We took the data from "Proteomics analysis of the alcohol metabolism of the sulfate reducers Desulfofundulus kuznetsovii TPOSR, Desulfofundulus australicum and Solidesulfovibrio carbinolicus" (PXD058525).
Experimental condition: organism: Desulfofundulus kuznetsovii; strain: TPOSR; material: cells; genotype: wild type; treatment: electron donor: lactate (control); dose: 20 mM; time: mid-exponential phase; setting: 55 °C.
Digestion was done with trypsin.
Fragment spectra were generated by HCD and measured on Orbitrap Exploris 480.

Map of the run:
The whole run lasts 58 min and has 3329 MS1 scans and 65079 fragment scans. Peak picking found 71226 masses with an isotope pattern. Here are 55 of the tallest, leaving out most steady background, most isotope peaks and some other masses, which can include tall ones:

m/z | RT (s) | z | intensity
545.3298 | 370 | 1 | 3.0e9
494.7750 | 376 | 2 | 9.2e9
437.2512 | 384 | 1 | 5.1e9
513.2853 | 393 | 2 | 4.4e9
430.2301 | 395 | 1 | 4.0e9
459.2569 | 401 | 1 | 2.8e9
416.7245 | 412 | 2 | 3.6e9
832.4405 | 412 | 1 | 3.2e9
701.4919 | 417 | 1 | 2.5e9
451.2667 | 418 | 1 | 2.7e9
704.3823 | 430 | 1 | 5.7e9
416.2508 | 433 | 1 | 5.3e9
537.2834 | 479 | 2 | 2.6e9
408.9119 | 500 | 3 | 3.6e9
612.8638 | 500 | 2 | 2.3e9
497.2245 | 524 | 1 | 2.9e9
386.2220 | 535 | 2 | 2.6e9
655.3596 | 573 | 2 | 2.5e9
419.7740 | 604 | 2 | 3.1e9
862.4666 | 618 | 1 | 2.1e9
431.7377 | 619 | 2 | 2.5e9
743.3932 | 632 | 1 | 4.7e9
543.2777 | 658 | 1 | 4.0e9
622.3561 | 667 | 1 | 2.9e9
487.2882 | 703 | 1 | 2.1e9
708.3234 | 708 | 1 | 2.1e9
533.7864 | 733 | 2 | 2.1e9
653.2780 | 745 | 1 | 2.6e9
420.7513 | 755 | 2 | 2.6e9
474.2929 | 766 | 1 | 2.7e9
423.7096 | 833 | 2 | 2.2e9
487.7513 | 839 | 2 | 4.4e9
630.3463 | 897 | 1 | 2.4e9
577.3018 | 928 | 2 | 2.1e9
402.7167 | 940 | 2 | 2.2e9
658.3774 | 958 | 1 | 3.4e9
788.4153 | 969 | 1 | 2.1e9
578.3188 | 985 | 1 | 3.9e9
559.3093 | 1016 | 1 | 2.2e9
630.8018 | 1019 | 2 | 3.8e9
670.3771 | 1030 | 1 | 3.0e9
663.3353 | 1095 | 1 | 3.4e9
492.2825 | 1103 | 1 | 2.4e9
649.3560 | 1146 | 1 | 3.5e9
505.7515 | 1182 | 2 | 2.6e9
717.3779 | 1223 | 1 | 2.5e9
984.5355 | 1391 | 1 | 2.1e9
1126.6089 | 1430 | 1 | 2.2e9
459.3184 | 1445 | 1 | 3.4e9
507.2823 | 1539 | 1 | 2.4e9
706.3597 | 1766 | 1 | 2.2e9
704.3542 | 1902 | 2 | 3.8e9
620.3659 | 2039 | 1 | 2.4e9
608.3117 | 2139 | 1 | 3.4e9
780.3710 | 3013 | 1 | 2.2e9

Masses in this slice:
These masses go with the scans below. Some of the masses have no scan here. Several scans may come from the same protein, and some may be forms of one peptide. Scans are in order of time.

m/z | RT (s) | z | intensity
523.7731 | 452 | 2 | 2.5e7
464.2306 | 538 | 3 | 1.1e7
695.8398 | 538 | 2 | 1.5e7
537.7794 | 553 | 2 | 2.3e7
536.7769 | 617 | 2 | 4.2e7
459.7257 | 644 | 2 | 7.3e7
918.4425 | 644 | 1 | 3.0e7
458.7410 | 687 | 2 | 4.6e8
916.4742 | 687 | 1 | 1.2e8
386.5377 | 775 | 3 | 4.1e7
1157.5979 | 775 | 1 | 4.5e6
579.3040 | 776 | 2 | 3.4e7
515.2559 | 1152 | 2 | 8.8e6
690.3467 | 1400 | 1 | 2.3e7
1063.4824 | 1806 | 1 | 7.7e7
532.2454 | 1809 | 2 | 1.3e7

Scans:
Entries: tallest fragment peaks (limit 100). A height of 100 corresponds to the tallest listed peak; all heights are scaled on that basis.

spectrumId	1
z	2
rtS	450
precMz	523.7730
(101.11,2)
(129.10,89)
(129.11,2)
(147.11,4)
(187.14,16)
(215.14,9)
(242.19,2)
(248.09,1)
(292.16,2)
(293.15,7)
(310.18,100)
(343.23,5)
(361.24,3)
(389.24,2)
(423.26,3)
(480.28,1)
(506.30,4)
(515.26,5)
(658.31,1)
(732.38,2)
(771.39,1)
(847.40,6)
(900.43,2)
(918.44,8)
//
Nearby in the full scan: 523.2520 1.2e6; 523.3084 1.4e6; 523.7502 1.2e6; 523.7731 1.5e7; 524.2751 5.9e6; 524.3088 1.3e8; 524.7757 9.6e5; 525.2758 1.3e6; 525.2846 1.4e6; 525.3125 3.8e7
Suggested sequence: KADVEDLEK
Confidence: fairly confident
Lower-ranked matches: nothing close
Protein: Cell fate regulator YlbF, YheA/YmcA/DUF963 family (Controls sporulation, competence, biofilm development) (SAMN02745219_00453, A0A1M6BMU0, Desulfofundulus thermosubterraneus)
Annotated peaks: 129.10 y1-18 | 918.44 y8 | 847.40 y7 | 515.26 prec-17^2+ | 147.11 y1 | 389.24 y3 | 101.11 a1 | 732.38 y6 | 900.43 b8 | 658.31 b6 | 771.39 b7

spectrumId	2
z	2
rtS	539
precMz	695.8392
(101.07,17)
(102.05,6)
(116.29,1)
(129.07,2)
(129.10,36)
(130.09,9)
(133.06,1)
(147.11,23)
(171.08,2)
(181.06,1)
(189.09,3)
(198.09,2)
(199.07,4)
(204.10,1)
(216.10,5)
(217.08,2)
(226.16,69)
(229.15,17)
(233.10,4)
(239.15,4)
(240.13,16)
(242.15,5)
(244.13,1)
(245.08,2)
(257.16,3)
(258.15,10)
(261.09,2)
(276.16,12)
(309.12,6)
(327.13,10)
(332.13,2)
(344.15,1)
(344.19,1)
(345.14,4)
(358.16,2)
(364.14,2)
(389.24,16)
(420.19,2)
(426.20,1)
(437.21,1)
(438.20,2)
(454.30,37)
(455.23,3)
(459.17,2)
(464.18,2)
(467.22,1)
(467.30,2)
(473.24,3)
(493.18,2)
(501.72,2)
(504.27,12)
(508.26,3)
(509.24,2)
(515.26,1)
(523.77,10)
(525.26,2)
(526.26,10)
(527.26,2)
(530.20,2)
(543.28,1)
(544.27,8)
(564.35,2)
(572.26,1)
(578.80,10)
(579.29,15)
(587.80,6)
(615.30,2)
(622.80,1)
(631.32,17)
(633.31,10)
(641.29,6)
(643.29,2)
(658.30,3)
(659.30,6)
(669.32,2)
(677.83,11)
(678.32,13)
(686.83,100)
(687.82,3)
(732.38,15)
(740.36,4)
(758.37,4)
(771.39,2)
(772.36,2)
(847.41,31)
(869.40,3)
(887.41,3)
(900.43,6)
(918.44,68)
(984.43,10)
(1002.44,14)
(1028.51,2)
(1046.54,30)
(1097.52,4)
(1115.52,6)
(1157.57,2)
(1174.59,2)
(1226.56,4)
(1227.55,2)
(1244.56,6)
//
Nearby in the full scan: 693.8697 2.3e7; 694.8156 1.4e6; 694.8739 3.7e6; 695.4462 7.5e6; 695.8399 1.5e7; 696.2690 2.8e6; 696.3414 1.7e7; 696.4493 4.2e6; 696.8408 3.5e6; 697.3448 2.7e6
Compared with scan 1, this peptide measures about 344.13 Da heavier. Recurring here: that scan's y1, y3, y6, y7 and y8. Moved by the same mass: that scan's b6 to 1002.44 (b9 here), b7 to 1115.52 (b10 here), b8 to 1244.56 (b11 here).
Suggested sequence: ESQKADVEDLEK
Confidence: confident
Lower-ranked matches: nothing close
Protein: Cell fate regulator YlbF, YheA/YmcA/DUF963 family (Controls sporulation, competence, biofilm development) (SAMN02745219_00453, A0A1M6BMU0, Desulfofundulus thermosubterraneus)
Annotated peaks: 686.83 prec-18^2+ | 918.44 y8 | 129.10 y1-18 | 847.41 y7 | 1046.54 y9 | 147.11 y1 | 631.32 y11^2+ | 101.07 imm(Q) | 389.24 y3 | 732.38 y6 | 579.29 y10-17^2+ | 1002.44 b9 | 276.16 y2 | 504.27 y4 | 526.26 b5-18 | 327.13 b3-18 | 523.77 y9^2+ | 578.80 y10-18^2+ | 258.15 y2-18 | 633.31 y5 | 984.43 b9-18 | 130.09 y1-17 | 544.27 b5 | 102.05 a1 | 587.80 y10^2+ | 1244.56 b11 | 641.29 b6-18 | 659.30 b6 | 1115.52 b10 | 900.43 y8-18 | 216.10 int SQ | 740.36 b7-18 | 199.07 b2-18 | 1097.52 b10-18 | 1226.56 b11-18 | 345.14 b3 | 758.37 b7 | 455.23 b4-18 | 257.16 int QK | 887.41 b8 | 869.40 b8-18 | 189.09 a2 | 473.24 b4 | 1174.59 y10 | 615.30 y5-18 | 501.72 b9^2+ | 1157.57 y10-17 | 358.16 int EDL | 217.08 b2 | 245.08 int ED | 198.09 int SQ-18 | 344.15 int DVE | 622.80 y11-17^2+ | 344.19 int SQK | 515.26 y9-17^2+

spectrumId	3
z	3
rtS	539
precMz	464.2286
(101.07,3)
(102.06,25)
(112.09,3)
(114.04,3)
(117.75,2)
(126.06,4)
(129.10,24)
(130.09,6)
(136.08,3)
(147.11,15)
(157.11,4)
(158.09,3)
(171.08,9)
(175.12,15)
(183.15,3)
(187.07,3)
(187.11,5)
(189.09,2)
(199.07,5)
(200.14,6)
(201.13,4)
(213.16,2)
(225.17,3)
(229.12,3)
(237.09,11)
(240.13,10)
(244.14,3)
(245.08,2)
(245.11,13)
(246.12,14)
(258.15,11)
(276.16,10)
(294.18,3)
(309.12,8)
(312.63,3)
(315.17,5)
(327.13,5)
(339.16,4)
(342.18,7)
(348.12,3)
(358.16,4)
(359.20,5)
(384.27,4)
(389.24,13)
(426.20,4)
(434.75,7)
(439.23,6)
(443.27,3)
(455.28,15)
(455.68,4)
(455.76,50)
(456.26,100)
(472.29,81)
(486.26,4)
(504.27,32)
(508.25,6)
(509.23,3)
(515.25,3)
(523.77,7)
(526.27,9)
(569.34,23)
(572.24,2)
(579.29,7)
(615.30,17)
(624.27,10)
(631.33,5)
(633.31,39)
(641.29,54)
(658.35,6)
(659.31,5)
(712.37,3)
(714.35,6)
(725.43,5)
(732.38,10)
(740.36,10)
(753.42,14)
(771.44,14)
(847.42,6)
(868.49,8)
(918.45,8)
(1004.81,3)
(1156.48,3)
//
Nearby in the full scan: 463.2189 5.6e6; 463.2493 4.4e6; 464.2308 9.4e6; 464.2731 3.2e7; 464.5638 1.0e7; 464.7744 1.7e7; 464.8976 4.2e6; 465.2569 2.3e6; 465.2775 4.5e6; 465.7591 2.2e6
The same neutral mass as scan 2, in a different charge state and at about the same time. Shared peaks include scan 2's y3, y4, y5, y6, y7, y8, y9^2+ and y11^2+.
Suggested sequence: ESQKADVEDLEK
Confidence: confident
Lower-ranked matches: nothing close
Protein: Cell fate regulator YlbF, YheA/YmcA/DUF963 family (Controls sporulation, competence, biofilm development) (SAMN02745219_00453, A0A1M6BMU0, Desulfofundulus thermosubterraneus)
Annotated peaks: 641.29 b6-18 | 633.31 y5 | 504.27 y4 | 102.06 a1 | 129.10 y1-18 | 615.30 y5-18 | 147.11 y1 | 389.24 y3 | 258.15 y2-18 | 732.38 y6 | 276.16 y2 | 740.36 b7-18 | 526.27 b5-18 | 918.45 y8 | 579.29 y10-17^2+ | 523.77 y9^2+ | 130.09 y1-17 | 847.42 y7 | 315.17 int KAD | 631.33 y11^2+ | 199.07 b2-18 | 659.31 b6 | 327.13 b3-18 | 486.26 y4-18 | 358.16 int EDL | 515.25 y9-17^2+ | 101.07 imm(Q) | 189.09 a2

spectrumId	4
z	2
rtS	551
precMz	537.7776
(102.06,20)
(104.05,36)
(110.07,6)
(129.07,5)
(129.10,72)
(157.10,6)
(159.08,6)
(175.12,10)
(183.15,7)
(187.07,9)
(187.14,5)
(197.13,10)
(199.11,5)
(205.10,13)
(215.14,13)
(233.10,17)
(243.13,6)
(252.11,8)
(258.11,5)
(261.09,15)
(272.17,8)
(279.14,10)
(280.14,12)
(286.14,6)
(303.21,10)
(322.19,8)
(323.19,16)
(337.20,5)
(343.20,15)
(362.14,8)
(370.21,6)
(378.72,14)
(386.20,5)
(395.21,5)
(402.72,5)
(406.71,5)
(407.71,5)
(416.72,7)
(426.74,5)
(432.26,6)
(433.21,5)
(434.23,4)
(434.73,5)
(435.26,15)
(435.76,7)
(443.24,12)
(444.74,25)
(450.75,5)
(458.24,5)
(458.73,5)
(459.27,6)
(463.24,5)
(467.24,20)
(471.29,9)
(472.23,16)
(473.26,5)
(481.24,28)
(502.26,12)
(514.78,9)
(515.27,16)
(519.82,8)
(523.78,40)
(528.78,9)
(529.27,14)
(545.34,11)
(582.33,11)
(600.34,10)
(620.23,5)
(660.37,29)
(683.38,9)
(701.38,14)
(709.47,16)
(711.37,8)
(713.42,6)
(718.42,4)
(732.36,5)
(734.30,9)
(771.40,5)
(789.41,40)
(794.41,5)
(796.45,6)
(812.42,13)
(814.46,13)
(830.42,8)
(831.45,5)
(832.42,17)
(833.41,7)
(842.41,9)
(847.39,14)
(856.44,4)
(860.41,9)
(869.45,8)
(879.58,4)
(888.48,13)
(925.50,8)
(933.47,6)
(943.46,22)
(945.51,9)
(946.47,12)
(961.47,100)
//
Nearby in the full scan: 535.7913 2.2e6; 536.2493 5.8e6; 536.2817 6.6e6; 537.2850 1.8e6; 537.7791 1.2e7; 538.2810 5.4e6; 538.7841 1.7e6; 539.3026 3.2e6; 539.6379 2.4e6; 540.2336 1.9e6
Suggested sequence: ADVEDLEKR
Confidence: confident
Lower-ranked matches: nothing close
Protein: Cell fate regulator YlbF, YheA/YmcA/DUF963 family (Controls sporulation, competence, biofilm development) (SAMN02745219_00453, A0A1M6BMU0, Desulfofundulus thermosubterraneus)
Annotated peaks: 789.41 y6 | 660.37 y5 | 444.74 y7^2+ | 102.06 imm(E) | 888.48 y7 | 502.26 y8^2+ | 545.34 y4 | 303.21 y2 | 175.12 y1 | 187.07 b2 | 432.26 y3 | 286.14 b3 | 159.08 a2 | 771.40 y6-18 | 395.21 y6^2+ | 386.20 y6-18^2+

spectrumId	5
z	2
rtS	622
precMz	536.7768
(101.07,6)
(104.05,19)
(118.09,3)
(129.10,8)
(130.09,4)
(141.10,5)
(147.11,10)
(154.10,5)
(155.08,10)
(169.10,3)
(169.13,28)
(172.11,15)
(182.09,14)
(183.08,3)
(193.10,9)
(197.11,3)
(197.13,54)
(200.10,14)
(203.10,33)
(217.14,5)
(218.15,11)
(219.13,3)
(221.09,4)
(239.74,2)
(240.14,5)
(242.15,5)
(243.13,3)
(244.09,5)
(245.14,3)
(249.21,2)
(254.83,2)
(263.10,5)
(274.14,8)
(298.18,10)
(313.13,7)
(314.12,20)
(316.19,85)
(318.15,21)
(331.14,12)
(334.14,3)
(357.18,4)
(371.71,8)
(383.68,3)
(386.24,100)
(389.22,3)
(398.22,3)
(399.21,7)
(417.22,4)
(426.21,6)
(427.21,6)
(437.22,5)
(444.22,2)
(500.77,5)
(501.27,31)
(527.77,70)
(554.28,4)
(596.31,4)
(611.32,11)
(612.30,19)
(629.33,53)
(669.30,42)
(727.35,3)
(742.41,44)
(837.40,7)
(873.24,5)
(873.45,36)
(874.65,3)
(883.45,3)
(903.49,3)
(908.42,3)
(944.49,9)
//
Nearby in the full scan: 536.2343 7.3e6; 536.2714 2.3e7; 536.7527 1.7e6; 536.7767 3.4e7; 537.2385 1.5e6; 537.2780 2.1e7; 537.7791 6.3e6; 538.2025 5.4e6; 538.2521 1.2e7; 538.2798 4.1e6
Suggested sequence: QAMLQDPAAK
Confidence: confident
Lower-ranked matches: nothing close
Protein: Cell fate regulator YlbF, YheA/YmcA/DUF963 family (Controls sporulation, competence, biofilm development) (SAMN02745219_00453, A0A1M6BMU0, Desulfofundulus thermosubterraneus)
Annotated peaks: 386.24 y4 | 527.77 prec-18^2+ | 629.33 y6 | 742.41 y7 | 669.30 b6-18 | 873.45 y8 | 501.27 y5 | 314.12 b3-17 | 104.05 imm(M) | 612.30 y6-17 | 172.11 a2 | 182.09 b2-18 | 200.10 b2 | 331.14 b3 | 218.15 y2 | 611.32 y6-18 | 147.11 y1 | 944.49 y9 | 371.71 y7^2+ | 129.10 y1-18 | 313.13 b3-18 | 426.21 b4-18 | 427.21 b4-17 | 101.07 a1 | 244.09 int QD | 240.14 int PAA | 242.15 int LQ | 141.10 int PA-28 | 130.09 y1-17 | 357.18 int LQD | 183.08 b2-17 | 169.10 int PA | 444.22 b4

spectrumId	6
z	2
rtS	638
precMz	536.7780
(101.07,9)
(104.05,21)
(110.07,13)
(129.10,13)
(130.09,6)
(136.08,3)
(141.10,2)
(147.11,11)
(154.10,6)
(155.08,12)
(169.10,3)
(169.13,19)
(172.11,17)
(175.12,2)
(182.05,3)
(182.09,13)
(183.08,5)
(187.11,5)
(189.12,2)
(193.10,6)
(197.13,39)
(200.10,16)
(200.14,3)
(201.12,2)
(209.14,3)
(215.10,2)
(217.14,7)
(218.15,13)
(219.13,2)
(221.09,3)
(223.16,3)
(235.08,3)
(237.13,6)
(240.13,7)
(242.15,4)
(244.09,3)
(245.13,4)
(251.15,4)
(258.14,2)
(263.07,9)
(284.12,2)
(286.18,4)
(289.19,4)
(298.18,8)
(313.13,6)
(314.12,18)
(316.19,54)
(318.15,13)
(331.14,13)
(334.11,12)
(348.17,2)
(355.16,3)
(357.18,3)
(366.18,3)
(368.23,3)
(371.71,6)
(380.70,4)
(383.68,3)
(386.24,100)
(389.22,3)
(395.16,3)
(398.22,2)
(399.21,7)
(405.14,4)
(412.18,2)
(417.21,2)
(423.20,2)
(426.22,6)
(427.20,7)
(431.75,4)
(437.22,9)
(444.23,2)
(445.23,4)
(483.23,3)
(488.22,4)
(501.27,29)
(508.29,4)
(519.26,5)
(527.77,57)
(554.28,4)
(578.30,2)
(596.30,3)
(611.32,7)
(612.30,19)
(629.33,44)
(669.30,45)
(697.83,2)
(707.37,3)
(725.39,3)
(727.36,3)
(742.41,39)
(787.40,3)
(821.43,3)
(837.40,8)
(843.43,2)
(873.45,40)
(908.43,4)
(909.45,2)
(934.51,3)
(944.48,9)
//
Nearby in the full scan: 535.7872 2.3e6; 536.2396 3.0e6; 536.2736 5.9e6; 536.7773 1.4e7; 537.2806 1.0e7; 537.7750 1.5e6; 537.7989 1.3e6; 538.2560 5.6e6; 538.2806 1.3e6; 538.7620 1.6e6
Same precursor as scan 5 and at about the same time. The peaks in common include scan 5's y2, y4, y5, y6, y7, y7^2+, y8 and y9.
Suggested sequence: QAMLQDPAAK
Confidence: confident
Lower-ranked matches: nothing close
Protein: Cell fate regulator YlbF, YheA/YmcA/DUF963 family (Controls sporulation, competence, biofilm development) (SAMN02745219_00453, A0A1M6BMU0, Desulfofundulus thermosubterraneus)
Annotated peaks: 386.24 y4 | 527.77 prec-18^2+ | 669.30 b6-18 | 629.33 y6 | 873.45 y8 | 742.41 y7 | 501.27 y5 | 104.05 imm(M) | 612.30 y6-17 | 314.12 b3-17 | 172.11 a2 | 200.10 b2 | 218.15 y2 | 129.10 y1-18 | 182.09 b2-18 | 331.14 b3 | 147.11 y1 | 944.48 y9 | 101.07 a1 | 837.40 b8-18 | 240.13 int PAA | 217.14 int ML-28 | 427.20 b4-17 | 611.32 y6-18 | 313.13 b3-18 | 130.09 y1-17 | 371.71 y7^2+ | 426.22 b4-18 | 183.08 b2-17 | 289.19 y3 | 554.28 b5-18 | 242.15 int LQ | 908.43 b9-18 | 488.22 int MLQD | 245.13 int ML | 200.14 y2-18 | 725.39 y7-17 | 357.18 int LQD | 169.10 int PA | 244.09 int QD | 368.23 y4-18 | 355.16 int DPAA | 284.12 int DPA | 201.12 y2-17 | 444.23 b4 | 141.10 int PA-28 | 412.18 int QDPA

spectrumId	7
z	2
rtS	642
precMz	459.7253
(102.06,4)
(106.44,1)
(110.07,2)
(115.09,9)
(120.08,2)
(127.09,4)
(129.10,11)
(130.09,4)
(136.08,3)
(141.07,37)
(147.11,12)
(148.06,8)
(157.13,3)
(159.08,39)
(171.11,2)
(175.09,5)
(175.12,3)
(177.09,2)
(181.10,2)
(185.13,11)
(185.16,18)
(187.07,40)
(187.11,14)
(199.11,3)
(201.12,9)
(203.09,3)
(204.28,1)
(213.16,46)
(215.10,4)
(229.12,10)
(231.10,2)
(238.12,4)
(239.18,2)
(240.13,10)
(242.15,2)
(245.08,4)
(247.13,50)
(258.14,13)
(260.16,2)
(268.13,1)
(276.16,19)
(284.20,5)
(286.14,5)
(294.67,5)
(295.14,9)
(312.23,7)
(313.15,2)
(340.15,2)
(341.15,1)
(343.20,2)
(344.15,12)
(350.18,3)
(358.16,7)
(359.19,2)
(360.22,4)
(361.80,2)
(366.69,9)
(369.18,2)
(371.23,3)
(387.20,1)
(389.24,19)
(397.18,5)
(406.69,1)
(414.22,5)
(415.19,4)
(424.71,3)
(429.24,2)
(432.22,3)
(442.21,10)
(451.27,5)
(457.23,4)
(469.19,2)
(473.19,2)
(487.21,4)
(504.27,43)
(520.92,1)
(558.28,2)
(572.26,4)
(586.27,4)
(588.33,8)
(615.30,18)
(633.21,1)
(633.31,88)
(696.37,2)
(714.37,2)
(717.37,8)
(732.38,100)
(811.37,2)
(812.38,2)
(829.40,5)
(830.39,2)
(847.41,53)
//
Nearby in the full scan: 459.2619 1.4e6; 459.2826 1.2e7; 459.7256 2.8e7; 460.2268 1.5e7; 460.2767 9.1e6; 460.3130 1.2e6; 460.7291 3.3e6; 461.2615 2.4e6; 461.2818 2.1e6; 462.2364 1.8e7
Relative to scan 1, the neutral mass is about 128.10 Da lighter. The peaks in common include scan 1's y1, y3, y6 and y7.
Suggested sequence: ADVEDLEK
Confidence: confident
Lower-ranked matches: nothing close
Protein: Cell fate regulator YlbF, YheA/YmcA/DUF963 family (Controls sporulation, competence, biofilm development) (SAMN02745219_00453, A0A1M6BMU0, Desulfofundulus thermosubterraneus)
Annotated peaks: 732.38 y6 | 633.31 y5 | 847.41 y7 | 504.27 y4 | 187.07 b2 | 159.08 a2 | 389.24 y3 | 276.16 y2 | 615.30 y5-18 | 187.11 int DV-28 | 258.14 a3 | 344.15 int DVE | 147.11 y1 | 129.10 y1-18 | 229.12 int VE | 201.12 int VE-28 | 366.69 y6^2+ | 358.16 int EDL | 829.40 y7-18 | 286.14 b3 | 457.23 int VEDL | 130.09 y1-17 | 245.08 int ED | 215.10 int DV | 102.06 imm(E) | 371.23 y3-18 | 714.37 y6-18 | 268.13 b3-18

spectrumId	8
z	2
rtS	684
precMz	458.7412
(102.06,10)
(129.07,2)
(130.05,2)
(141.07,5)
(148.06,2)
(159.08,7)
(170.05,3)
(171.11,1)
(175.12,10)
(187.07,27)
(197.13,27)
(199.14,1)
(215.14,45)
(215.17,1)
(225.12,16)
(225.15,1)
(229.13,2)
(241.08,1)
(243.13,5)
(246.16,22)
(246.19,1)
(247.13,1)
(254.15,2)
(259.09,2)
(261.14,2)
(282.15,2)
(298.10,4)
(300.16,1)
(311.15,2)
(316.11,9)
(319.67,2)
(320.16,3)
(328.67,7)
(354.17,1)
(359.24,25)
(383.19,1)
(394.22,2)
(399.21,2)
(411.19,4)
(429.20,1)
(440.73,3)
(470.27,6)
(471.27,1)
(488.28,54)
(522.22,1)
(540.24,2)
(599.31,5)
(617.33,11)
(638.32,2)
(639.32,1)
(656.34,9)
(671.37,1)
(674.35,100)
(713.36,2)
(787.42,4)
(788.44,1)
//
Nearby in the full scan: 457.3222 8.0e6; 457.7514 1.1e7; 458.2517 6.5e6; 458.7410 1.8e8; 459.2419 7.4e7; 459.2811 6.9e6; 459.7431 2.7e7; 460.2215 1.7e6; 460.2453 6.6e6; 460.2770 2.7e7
Suggested sequence: ELGEEIAR
Confidence: confident
Lower-ranked matches: nothing close
Protein: Cell fate regulator YlbF, YheA/YmcA/DUF963 family (Controls sporulation, competence, biofilm development) (SAMN02745219_00453, A0A1M6BMU0, Desulfofundulus thermosubterraneus)
Annotated peaks: 674.35 y6 | 488.28 y4 | 215.14 a2 | 187.07 int GE | 359.24 y3 | 246.16 y2 | 225.12 b2-18 | 617.33 y5 | 175.12 y1 | 102.06 a1 | 316.11 int GEE | 656.34 y6-18 | 159.08 int GE-28 | 328.67 y6-18^2+ | 470.27 y4-18 | 243.13 b2 | 599.31 y5-18 | 298.10 int GEE-18 | 411.19 b4-18 | 229.13 y2-17 | 394.22 y7^2+ | 259.09 int EE | 540.24 b5-18 | 282.15 b3-18 | 429.20 b4 | 300.16 b3 | 241.08 int EE-18 | 171.11 int LG

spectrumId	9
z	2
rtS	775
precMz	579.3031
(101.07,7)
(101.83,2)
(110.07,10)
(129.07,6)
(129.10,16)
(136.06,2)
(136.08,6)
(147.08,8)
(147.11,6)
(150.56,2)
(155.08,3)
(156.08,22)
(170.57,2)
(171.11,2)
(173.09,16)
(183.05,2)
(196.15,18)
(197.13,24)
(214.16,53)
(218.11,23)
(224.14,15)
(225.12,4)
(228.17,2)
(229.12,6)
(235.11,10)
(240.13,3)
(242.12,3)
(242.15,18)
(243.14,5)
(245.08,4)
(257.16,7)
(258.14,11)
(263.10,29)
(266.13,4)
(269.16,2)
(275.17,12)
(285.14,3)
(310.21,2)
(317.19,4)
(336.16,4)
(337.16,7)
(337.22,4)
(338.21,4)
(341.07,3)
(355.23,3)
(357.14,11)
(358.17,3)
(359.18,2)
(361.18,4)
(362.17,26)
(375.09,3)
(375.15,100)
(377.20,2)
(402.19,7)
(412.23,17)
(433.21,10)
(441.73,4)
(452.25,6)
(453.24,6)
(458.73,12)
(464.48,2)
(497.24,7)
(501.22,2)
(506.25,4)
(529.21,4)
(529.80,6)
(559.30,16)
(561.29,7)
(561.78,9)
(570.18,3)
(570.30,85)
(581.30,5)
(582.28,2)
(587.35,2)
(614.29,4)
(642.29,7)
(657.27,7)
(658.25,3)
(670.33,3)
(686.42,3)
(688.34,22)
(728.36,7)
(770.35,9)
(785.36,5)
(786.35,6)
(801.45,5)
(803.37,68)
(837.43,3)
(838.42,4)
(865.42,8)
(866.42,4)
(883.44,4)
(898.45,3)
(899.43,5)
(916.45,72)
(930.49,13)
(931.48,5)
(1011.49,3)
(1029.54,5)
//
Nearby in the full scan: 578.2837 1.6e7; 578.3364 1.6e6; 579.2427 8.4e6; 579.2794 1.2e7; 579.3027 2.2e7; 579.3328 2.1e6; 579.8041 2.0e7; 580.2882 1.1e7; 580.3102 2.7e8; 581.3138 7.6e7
Suggested sequence: QIIDEFHQK
Confidence: confident
Lower-ranked matches: nothing close
Protein: Cell fate regulator YlbF, YheA/YmcA/DUF963 family (Controls sporulation, competence, biofilm development) (SAMN02745219_00453, A0A1M6BMU0, Desulfofundulus thermosubterraneus)
Annotated peaks: 570.30 prec-18^2+ | 916.45 y7 | 803.37 y6 | 214.16 a2 | 688.34 y5 | 242.15 b2 | 412.23 y3 | 129.10 y1-18 | 559.30 y4 | 224.14 b2-18 | 275.17 y2 | 458.73 y7^2+ | 258.14 y2-17 | 110.07 imm(H) | 433.21 b7-18^2+ | 865.42 b7-18 | 497.24 b8-18^2+ | 402.19 y6^2+ | 101.07 a1 | 728.36 b6-18 | 257.16 y2-18 | 786.35 y6-17 | 452.25 b4-18 | 453.24 b4-17 | 147.11 y1 | 229.12 int ID | 899.43 y7-17 | 581.30 b5-18 | 785.36 y6-18 | 1029.54 y8 | 336.16 y5-17^2+ | 506.25 b8^2+ | 529.21 int DEFH | 338.21 b3-17 | 337.22 b3-18 | 245.08 int DE | 266.13 int HQ | 225.12 b2-17 | 898.45 y7-18 | 670.33 y5-18 | 285.14 int FH | 1011.49 b8 | 355.23 b3 | 582.28 b5-17

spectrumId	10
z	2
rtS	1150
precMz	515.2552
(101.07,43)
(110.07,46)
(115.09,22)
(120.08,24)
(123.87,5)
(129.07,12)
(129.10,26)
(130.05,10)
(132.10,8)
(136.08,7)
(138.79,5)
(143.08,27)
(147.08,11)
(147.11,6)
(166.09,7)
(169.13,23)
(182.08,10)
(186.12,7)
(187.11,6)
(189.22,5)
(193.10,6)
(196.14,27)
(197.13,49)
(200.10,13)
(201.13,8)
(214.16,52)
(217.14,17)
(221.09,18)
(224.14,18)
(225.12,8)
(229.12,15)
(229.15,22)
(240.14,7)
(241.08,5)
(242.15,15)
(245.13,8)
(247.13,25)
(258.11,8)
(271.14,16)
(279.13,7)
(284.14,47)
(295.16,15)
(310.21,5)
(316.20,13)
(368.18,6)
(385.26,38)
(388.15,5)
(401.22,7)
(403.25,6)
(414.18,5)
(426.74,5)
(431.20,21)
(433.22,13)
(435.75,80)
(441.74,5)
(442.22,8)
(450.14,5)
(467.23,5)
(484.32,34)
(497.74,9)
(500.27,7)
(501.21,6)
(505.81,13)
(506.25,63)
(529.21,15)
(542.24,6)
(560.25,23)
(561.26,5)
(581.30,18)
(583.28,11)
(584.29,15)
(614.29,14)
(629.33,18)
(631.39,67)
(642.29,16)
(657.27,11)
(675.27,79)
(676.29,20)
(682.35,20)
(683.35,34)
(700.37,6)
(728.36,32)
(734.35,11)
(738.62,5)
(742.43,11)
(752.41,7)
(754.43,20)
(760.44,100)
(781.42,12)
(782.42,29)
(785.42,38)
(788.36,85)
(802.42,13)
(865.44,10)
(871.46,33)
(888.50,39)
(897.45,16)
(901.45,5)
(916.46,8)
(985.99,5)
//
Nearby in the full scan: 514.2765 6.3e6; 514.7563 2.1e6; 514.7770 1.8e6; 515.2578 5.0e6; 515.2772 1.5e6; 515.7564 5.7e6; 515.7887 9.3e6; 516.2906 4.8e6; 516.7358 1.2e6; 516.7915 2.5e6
Relative to scan 9, this peptide measures about 128.10 Da lighter. The peaks in common include scan 9's b2. Shifted by that mass: scan 9's y2 to 147.08 (y1 here), y3 to 284.14 (y2 here), y4 to 431.20 (y3 here), y5 to 560.25 (y4 here), y6 to 675.27 (y5 here).
Suggested sequence: QIIDEFHQ
Confidence: confident
Lower-ranked matches: nothing close
Protein: Cell fate regulator YlbF, YheA/YmcA/DUF963 family (Controls sporulation, competence, biofilm development) (SAMN02745219_00453, A0A1M6BMU0, Desulfofundulus thermosubterraneus)
Annotated peaks: 788.36 y6 | 675.27 y5 | 506.25 prec-18^2+ | 214.16 a2 | 284.14 y2 | 110.07 imm(H) | 101.07 a1 | 728.36 b6-18 | 120.08 imm(F) | 560.25 y4 | 431.20 y3 | 224.14 b2-18 | 581.30 b5-18 | 242.15 b2 | 529.21 int DEFH | 433.22 b7-18^2+ | 129.07 y1-18 | 657.27 y5-18 | 147.08 y1 | 865.44 b7-18 | 130.05 y1-17 | 442.22 b7^2+ | 225.12 b2-17 | 542.24 y4-18 | 901.45 y7 | 414.18 y3-17

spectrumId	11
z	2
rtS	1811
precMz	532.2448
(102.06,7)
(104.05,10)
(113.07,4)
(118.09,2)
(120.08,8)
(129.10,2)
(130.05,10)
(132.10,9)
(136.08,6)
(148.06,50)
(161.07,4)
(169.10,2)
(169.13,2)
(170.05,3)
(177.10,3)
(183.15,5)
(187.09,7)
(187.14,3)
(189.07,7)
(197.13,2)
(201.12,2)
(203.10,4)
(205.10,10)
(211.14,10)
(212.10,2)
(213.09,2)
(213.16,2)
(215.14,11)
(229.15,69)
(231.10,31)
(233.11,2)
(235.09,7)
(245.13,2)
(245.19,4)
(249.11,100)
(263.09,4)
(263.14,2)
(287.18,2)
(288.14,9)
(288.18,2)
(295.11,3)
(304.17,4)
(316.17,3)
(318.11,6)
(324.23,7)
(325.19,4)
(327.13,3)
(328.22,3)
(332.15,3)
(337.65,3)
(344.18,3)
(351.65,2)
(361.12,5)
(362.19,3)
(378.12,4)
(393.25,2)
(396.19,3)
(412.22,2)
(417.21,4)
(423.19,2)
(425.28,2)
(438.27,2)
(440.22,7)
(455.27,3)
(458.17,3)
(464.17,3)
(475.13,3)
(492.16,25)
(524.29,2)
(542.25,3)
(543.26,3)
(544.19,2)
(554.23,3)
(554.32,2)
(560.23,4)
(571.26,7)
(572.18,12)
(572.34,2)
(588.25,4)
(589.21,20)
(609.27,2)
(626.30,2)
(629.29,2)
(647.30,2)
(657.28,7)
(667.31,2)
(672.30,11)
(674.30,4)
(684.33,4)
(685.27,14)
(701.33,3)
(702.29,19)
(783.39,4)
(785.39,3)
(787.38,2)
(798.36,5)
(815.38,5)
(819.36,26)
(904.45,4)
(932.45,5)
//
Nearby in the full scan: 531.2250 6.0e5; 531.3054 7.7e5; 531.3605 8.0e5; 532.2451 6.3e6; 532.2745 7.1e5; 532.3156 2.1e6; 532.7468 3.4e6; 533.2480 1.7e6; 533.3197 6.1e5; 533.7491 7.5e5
Suggested sequence: MMDNPLITE
Confidence: confident
Lower-ranked matches: nothing close
Protein: Cell fate regulator YlbF, YheA/YmcA/DUF963 family (Controls sporulation, competence, biofilm development) (SAMN02745219_00453, A0A1M6BMU0, Desulfofundulus thermosubterraneus)
Annotated peaks: 249.11 y2 | 148.06 y1 | 231.10 y2-18 | 492.16 b4 | 589.21 b5 | 702.29 b6 | 685.27 b6-17 | 572.18 b5-17 | 215.14 int IT | 104.05 imm(M) | 130.05 y1-18 | 211.14 int PL | 440.22 int DNPL | 102.06 imm(E) | 235.09 a2 | 324.23 int PLI | 798.36 b7-17 | 183.15 int PL-28 | 361.12 int MDN | 932.45 y8 | 815.38 b7 | 378.12 b3 | 263.09 b2 | 325.19 int NPL | 674.30 a6 | 783.39 y7-18 | 327.13 int DNP | 458.17 int MDNP | 344.18 y3-18 | 362.19 y3 | 187.14 int IT-28 | 328.22 int LIT | 475.13 b4-17 | 464.17 a4 | 554.32 y5-18 | 425.28 int PLIT | 197.13 int IT-18 | 438.27 int NPLI | 212.10 int NP | 572.34 y5

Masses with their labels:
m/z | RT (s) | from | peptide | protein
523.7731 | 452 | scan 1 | KADVEDLEK | Cell fate regulator YlbF, YheA/YmcA/DUF963 family (Controls sporulation, competence, biofilm development) (A0A1M6BMU0)
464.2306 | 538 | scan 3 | ESQKADVEDLEK | Cell fate regulator YlbF, YheA/YmcA/DUF963 family (Controls sporulation, competence, biofilm development) (A0A1M6BMU0)
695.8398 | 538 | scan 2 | ESQKADVEDLEK | Cell fate regulator YlbF, YheA/YmcA/DUF963 family (Controls sporulation, competence, biofilm development) (A0A1M6BMU0)
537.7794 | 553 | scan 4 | ADVEDLEKR | Cell fate regulator YlbF, YheA/YmcA/DUF963 family (Controls sporulation, competence, biofilm development) (A0A1M6BMU0)
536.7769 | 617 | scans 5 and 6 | QAMLQDPAAK | Cell fate regulator YlbF, YheA/YmcA/DUF963 family (Controls sporulation, competence, biofilm development) (A0A1M6BMU0)
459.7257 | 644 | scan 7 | ADVEDLEK | Cell fate regulator YlbF, YheA/YmcA/DUF963 family (Controls sporulation, competence, biofilm development) (A0A1M6BMU0)
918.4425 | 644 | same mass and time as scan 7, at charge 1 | ADVEDLEK | Cell fate regulator YlbF, YheA/YmcA/DUF963 family (Controls sporulation, competence, biofilm development) (A0A1M6BMU0)
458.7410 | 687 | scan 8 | ELGEEIAR | Cell fate regulator YlbF, YheA/YmcA/DUF963 family (Controls sporulation, competence, biofilm development) (A0A1M6BMU0)
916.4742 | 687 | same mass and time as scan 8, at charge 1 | ELGEEIAR | Cell fate regulator YlbF, YheA/YmcA/DUF963 family (Controls sporulation, competence, biofilm development) (A0A1M6BMU0)
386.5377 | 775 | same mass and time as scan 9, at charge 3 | QIIDEFHQK | Cell fate regulator YlbF, YheA/YmcA/DUF963 family (Controls sporulation, competence, biofilm development) (A0A1M6BMU0)
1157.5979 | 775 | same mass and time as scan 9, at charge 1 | QIIDEFHQK | Cell fate regulator YlbF, YheA/YmcA/DUF963 family (Controls sporulation, competence, biofilm development) (A0A1M6BMU0)
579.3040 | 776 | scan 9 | QIIDEFHQK | Cell fate regulator YlbF, YheA/YmcA/DUF963 family (Controls sporulation, competence, biofilm development) (A0A1M6BMU0)
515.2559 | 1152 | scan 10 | QIIDEFHQ | Cell fate regulator YlbF, YheA/YmcA/DUF963 family (Controls sporulation, competence, biofilm development) (A0A1M6BMU0)
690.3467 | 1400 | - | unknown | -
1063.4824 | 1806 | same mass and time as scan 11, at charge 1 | MMDNPLITE | Cell fate regulator YlbF, YheA/YmcA/DUF963 family (Controls sporulation, competence, biofilm development) (A0A1M6BMU0)
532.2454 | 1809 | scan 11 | MMDNPLITE | Cell fate regulator YlbF, YheA/YmcA/DUF963 family (Controls sporulation, competence, biofilm development) (A0A1M6BMU0)

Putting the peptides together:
- Scans 1, 2, 3, 4, 5, 6, 7, 8, 9, 10 and 11: 9 peptides of Cell fate regulator YlbF, YheA/YmcA/DUF963 family (Controls sporulation, competence, biofilm development) (SAMN02745219_00453, A0A1M6BMU0, Desulfofundulus thermosubterraneus). These scans cover residues 9-16, 28-46 and 62-83 of its 126 residues.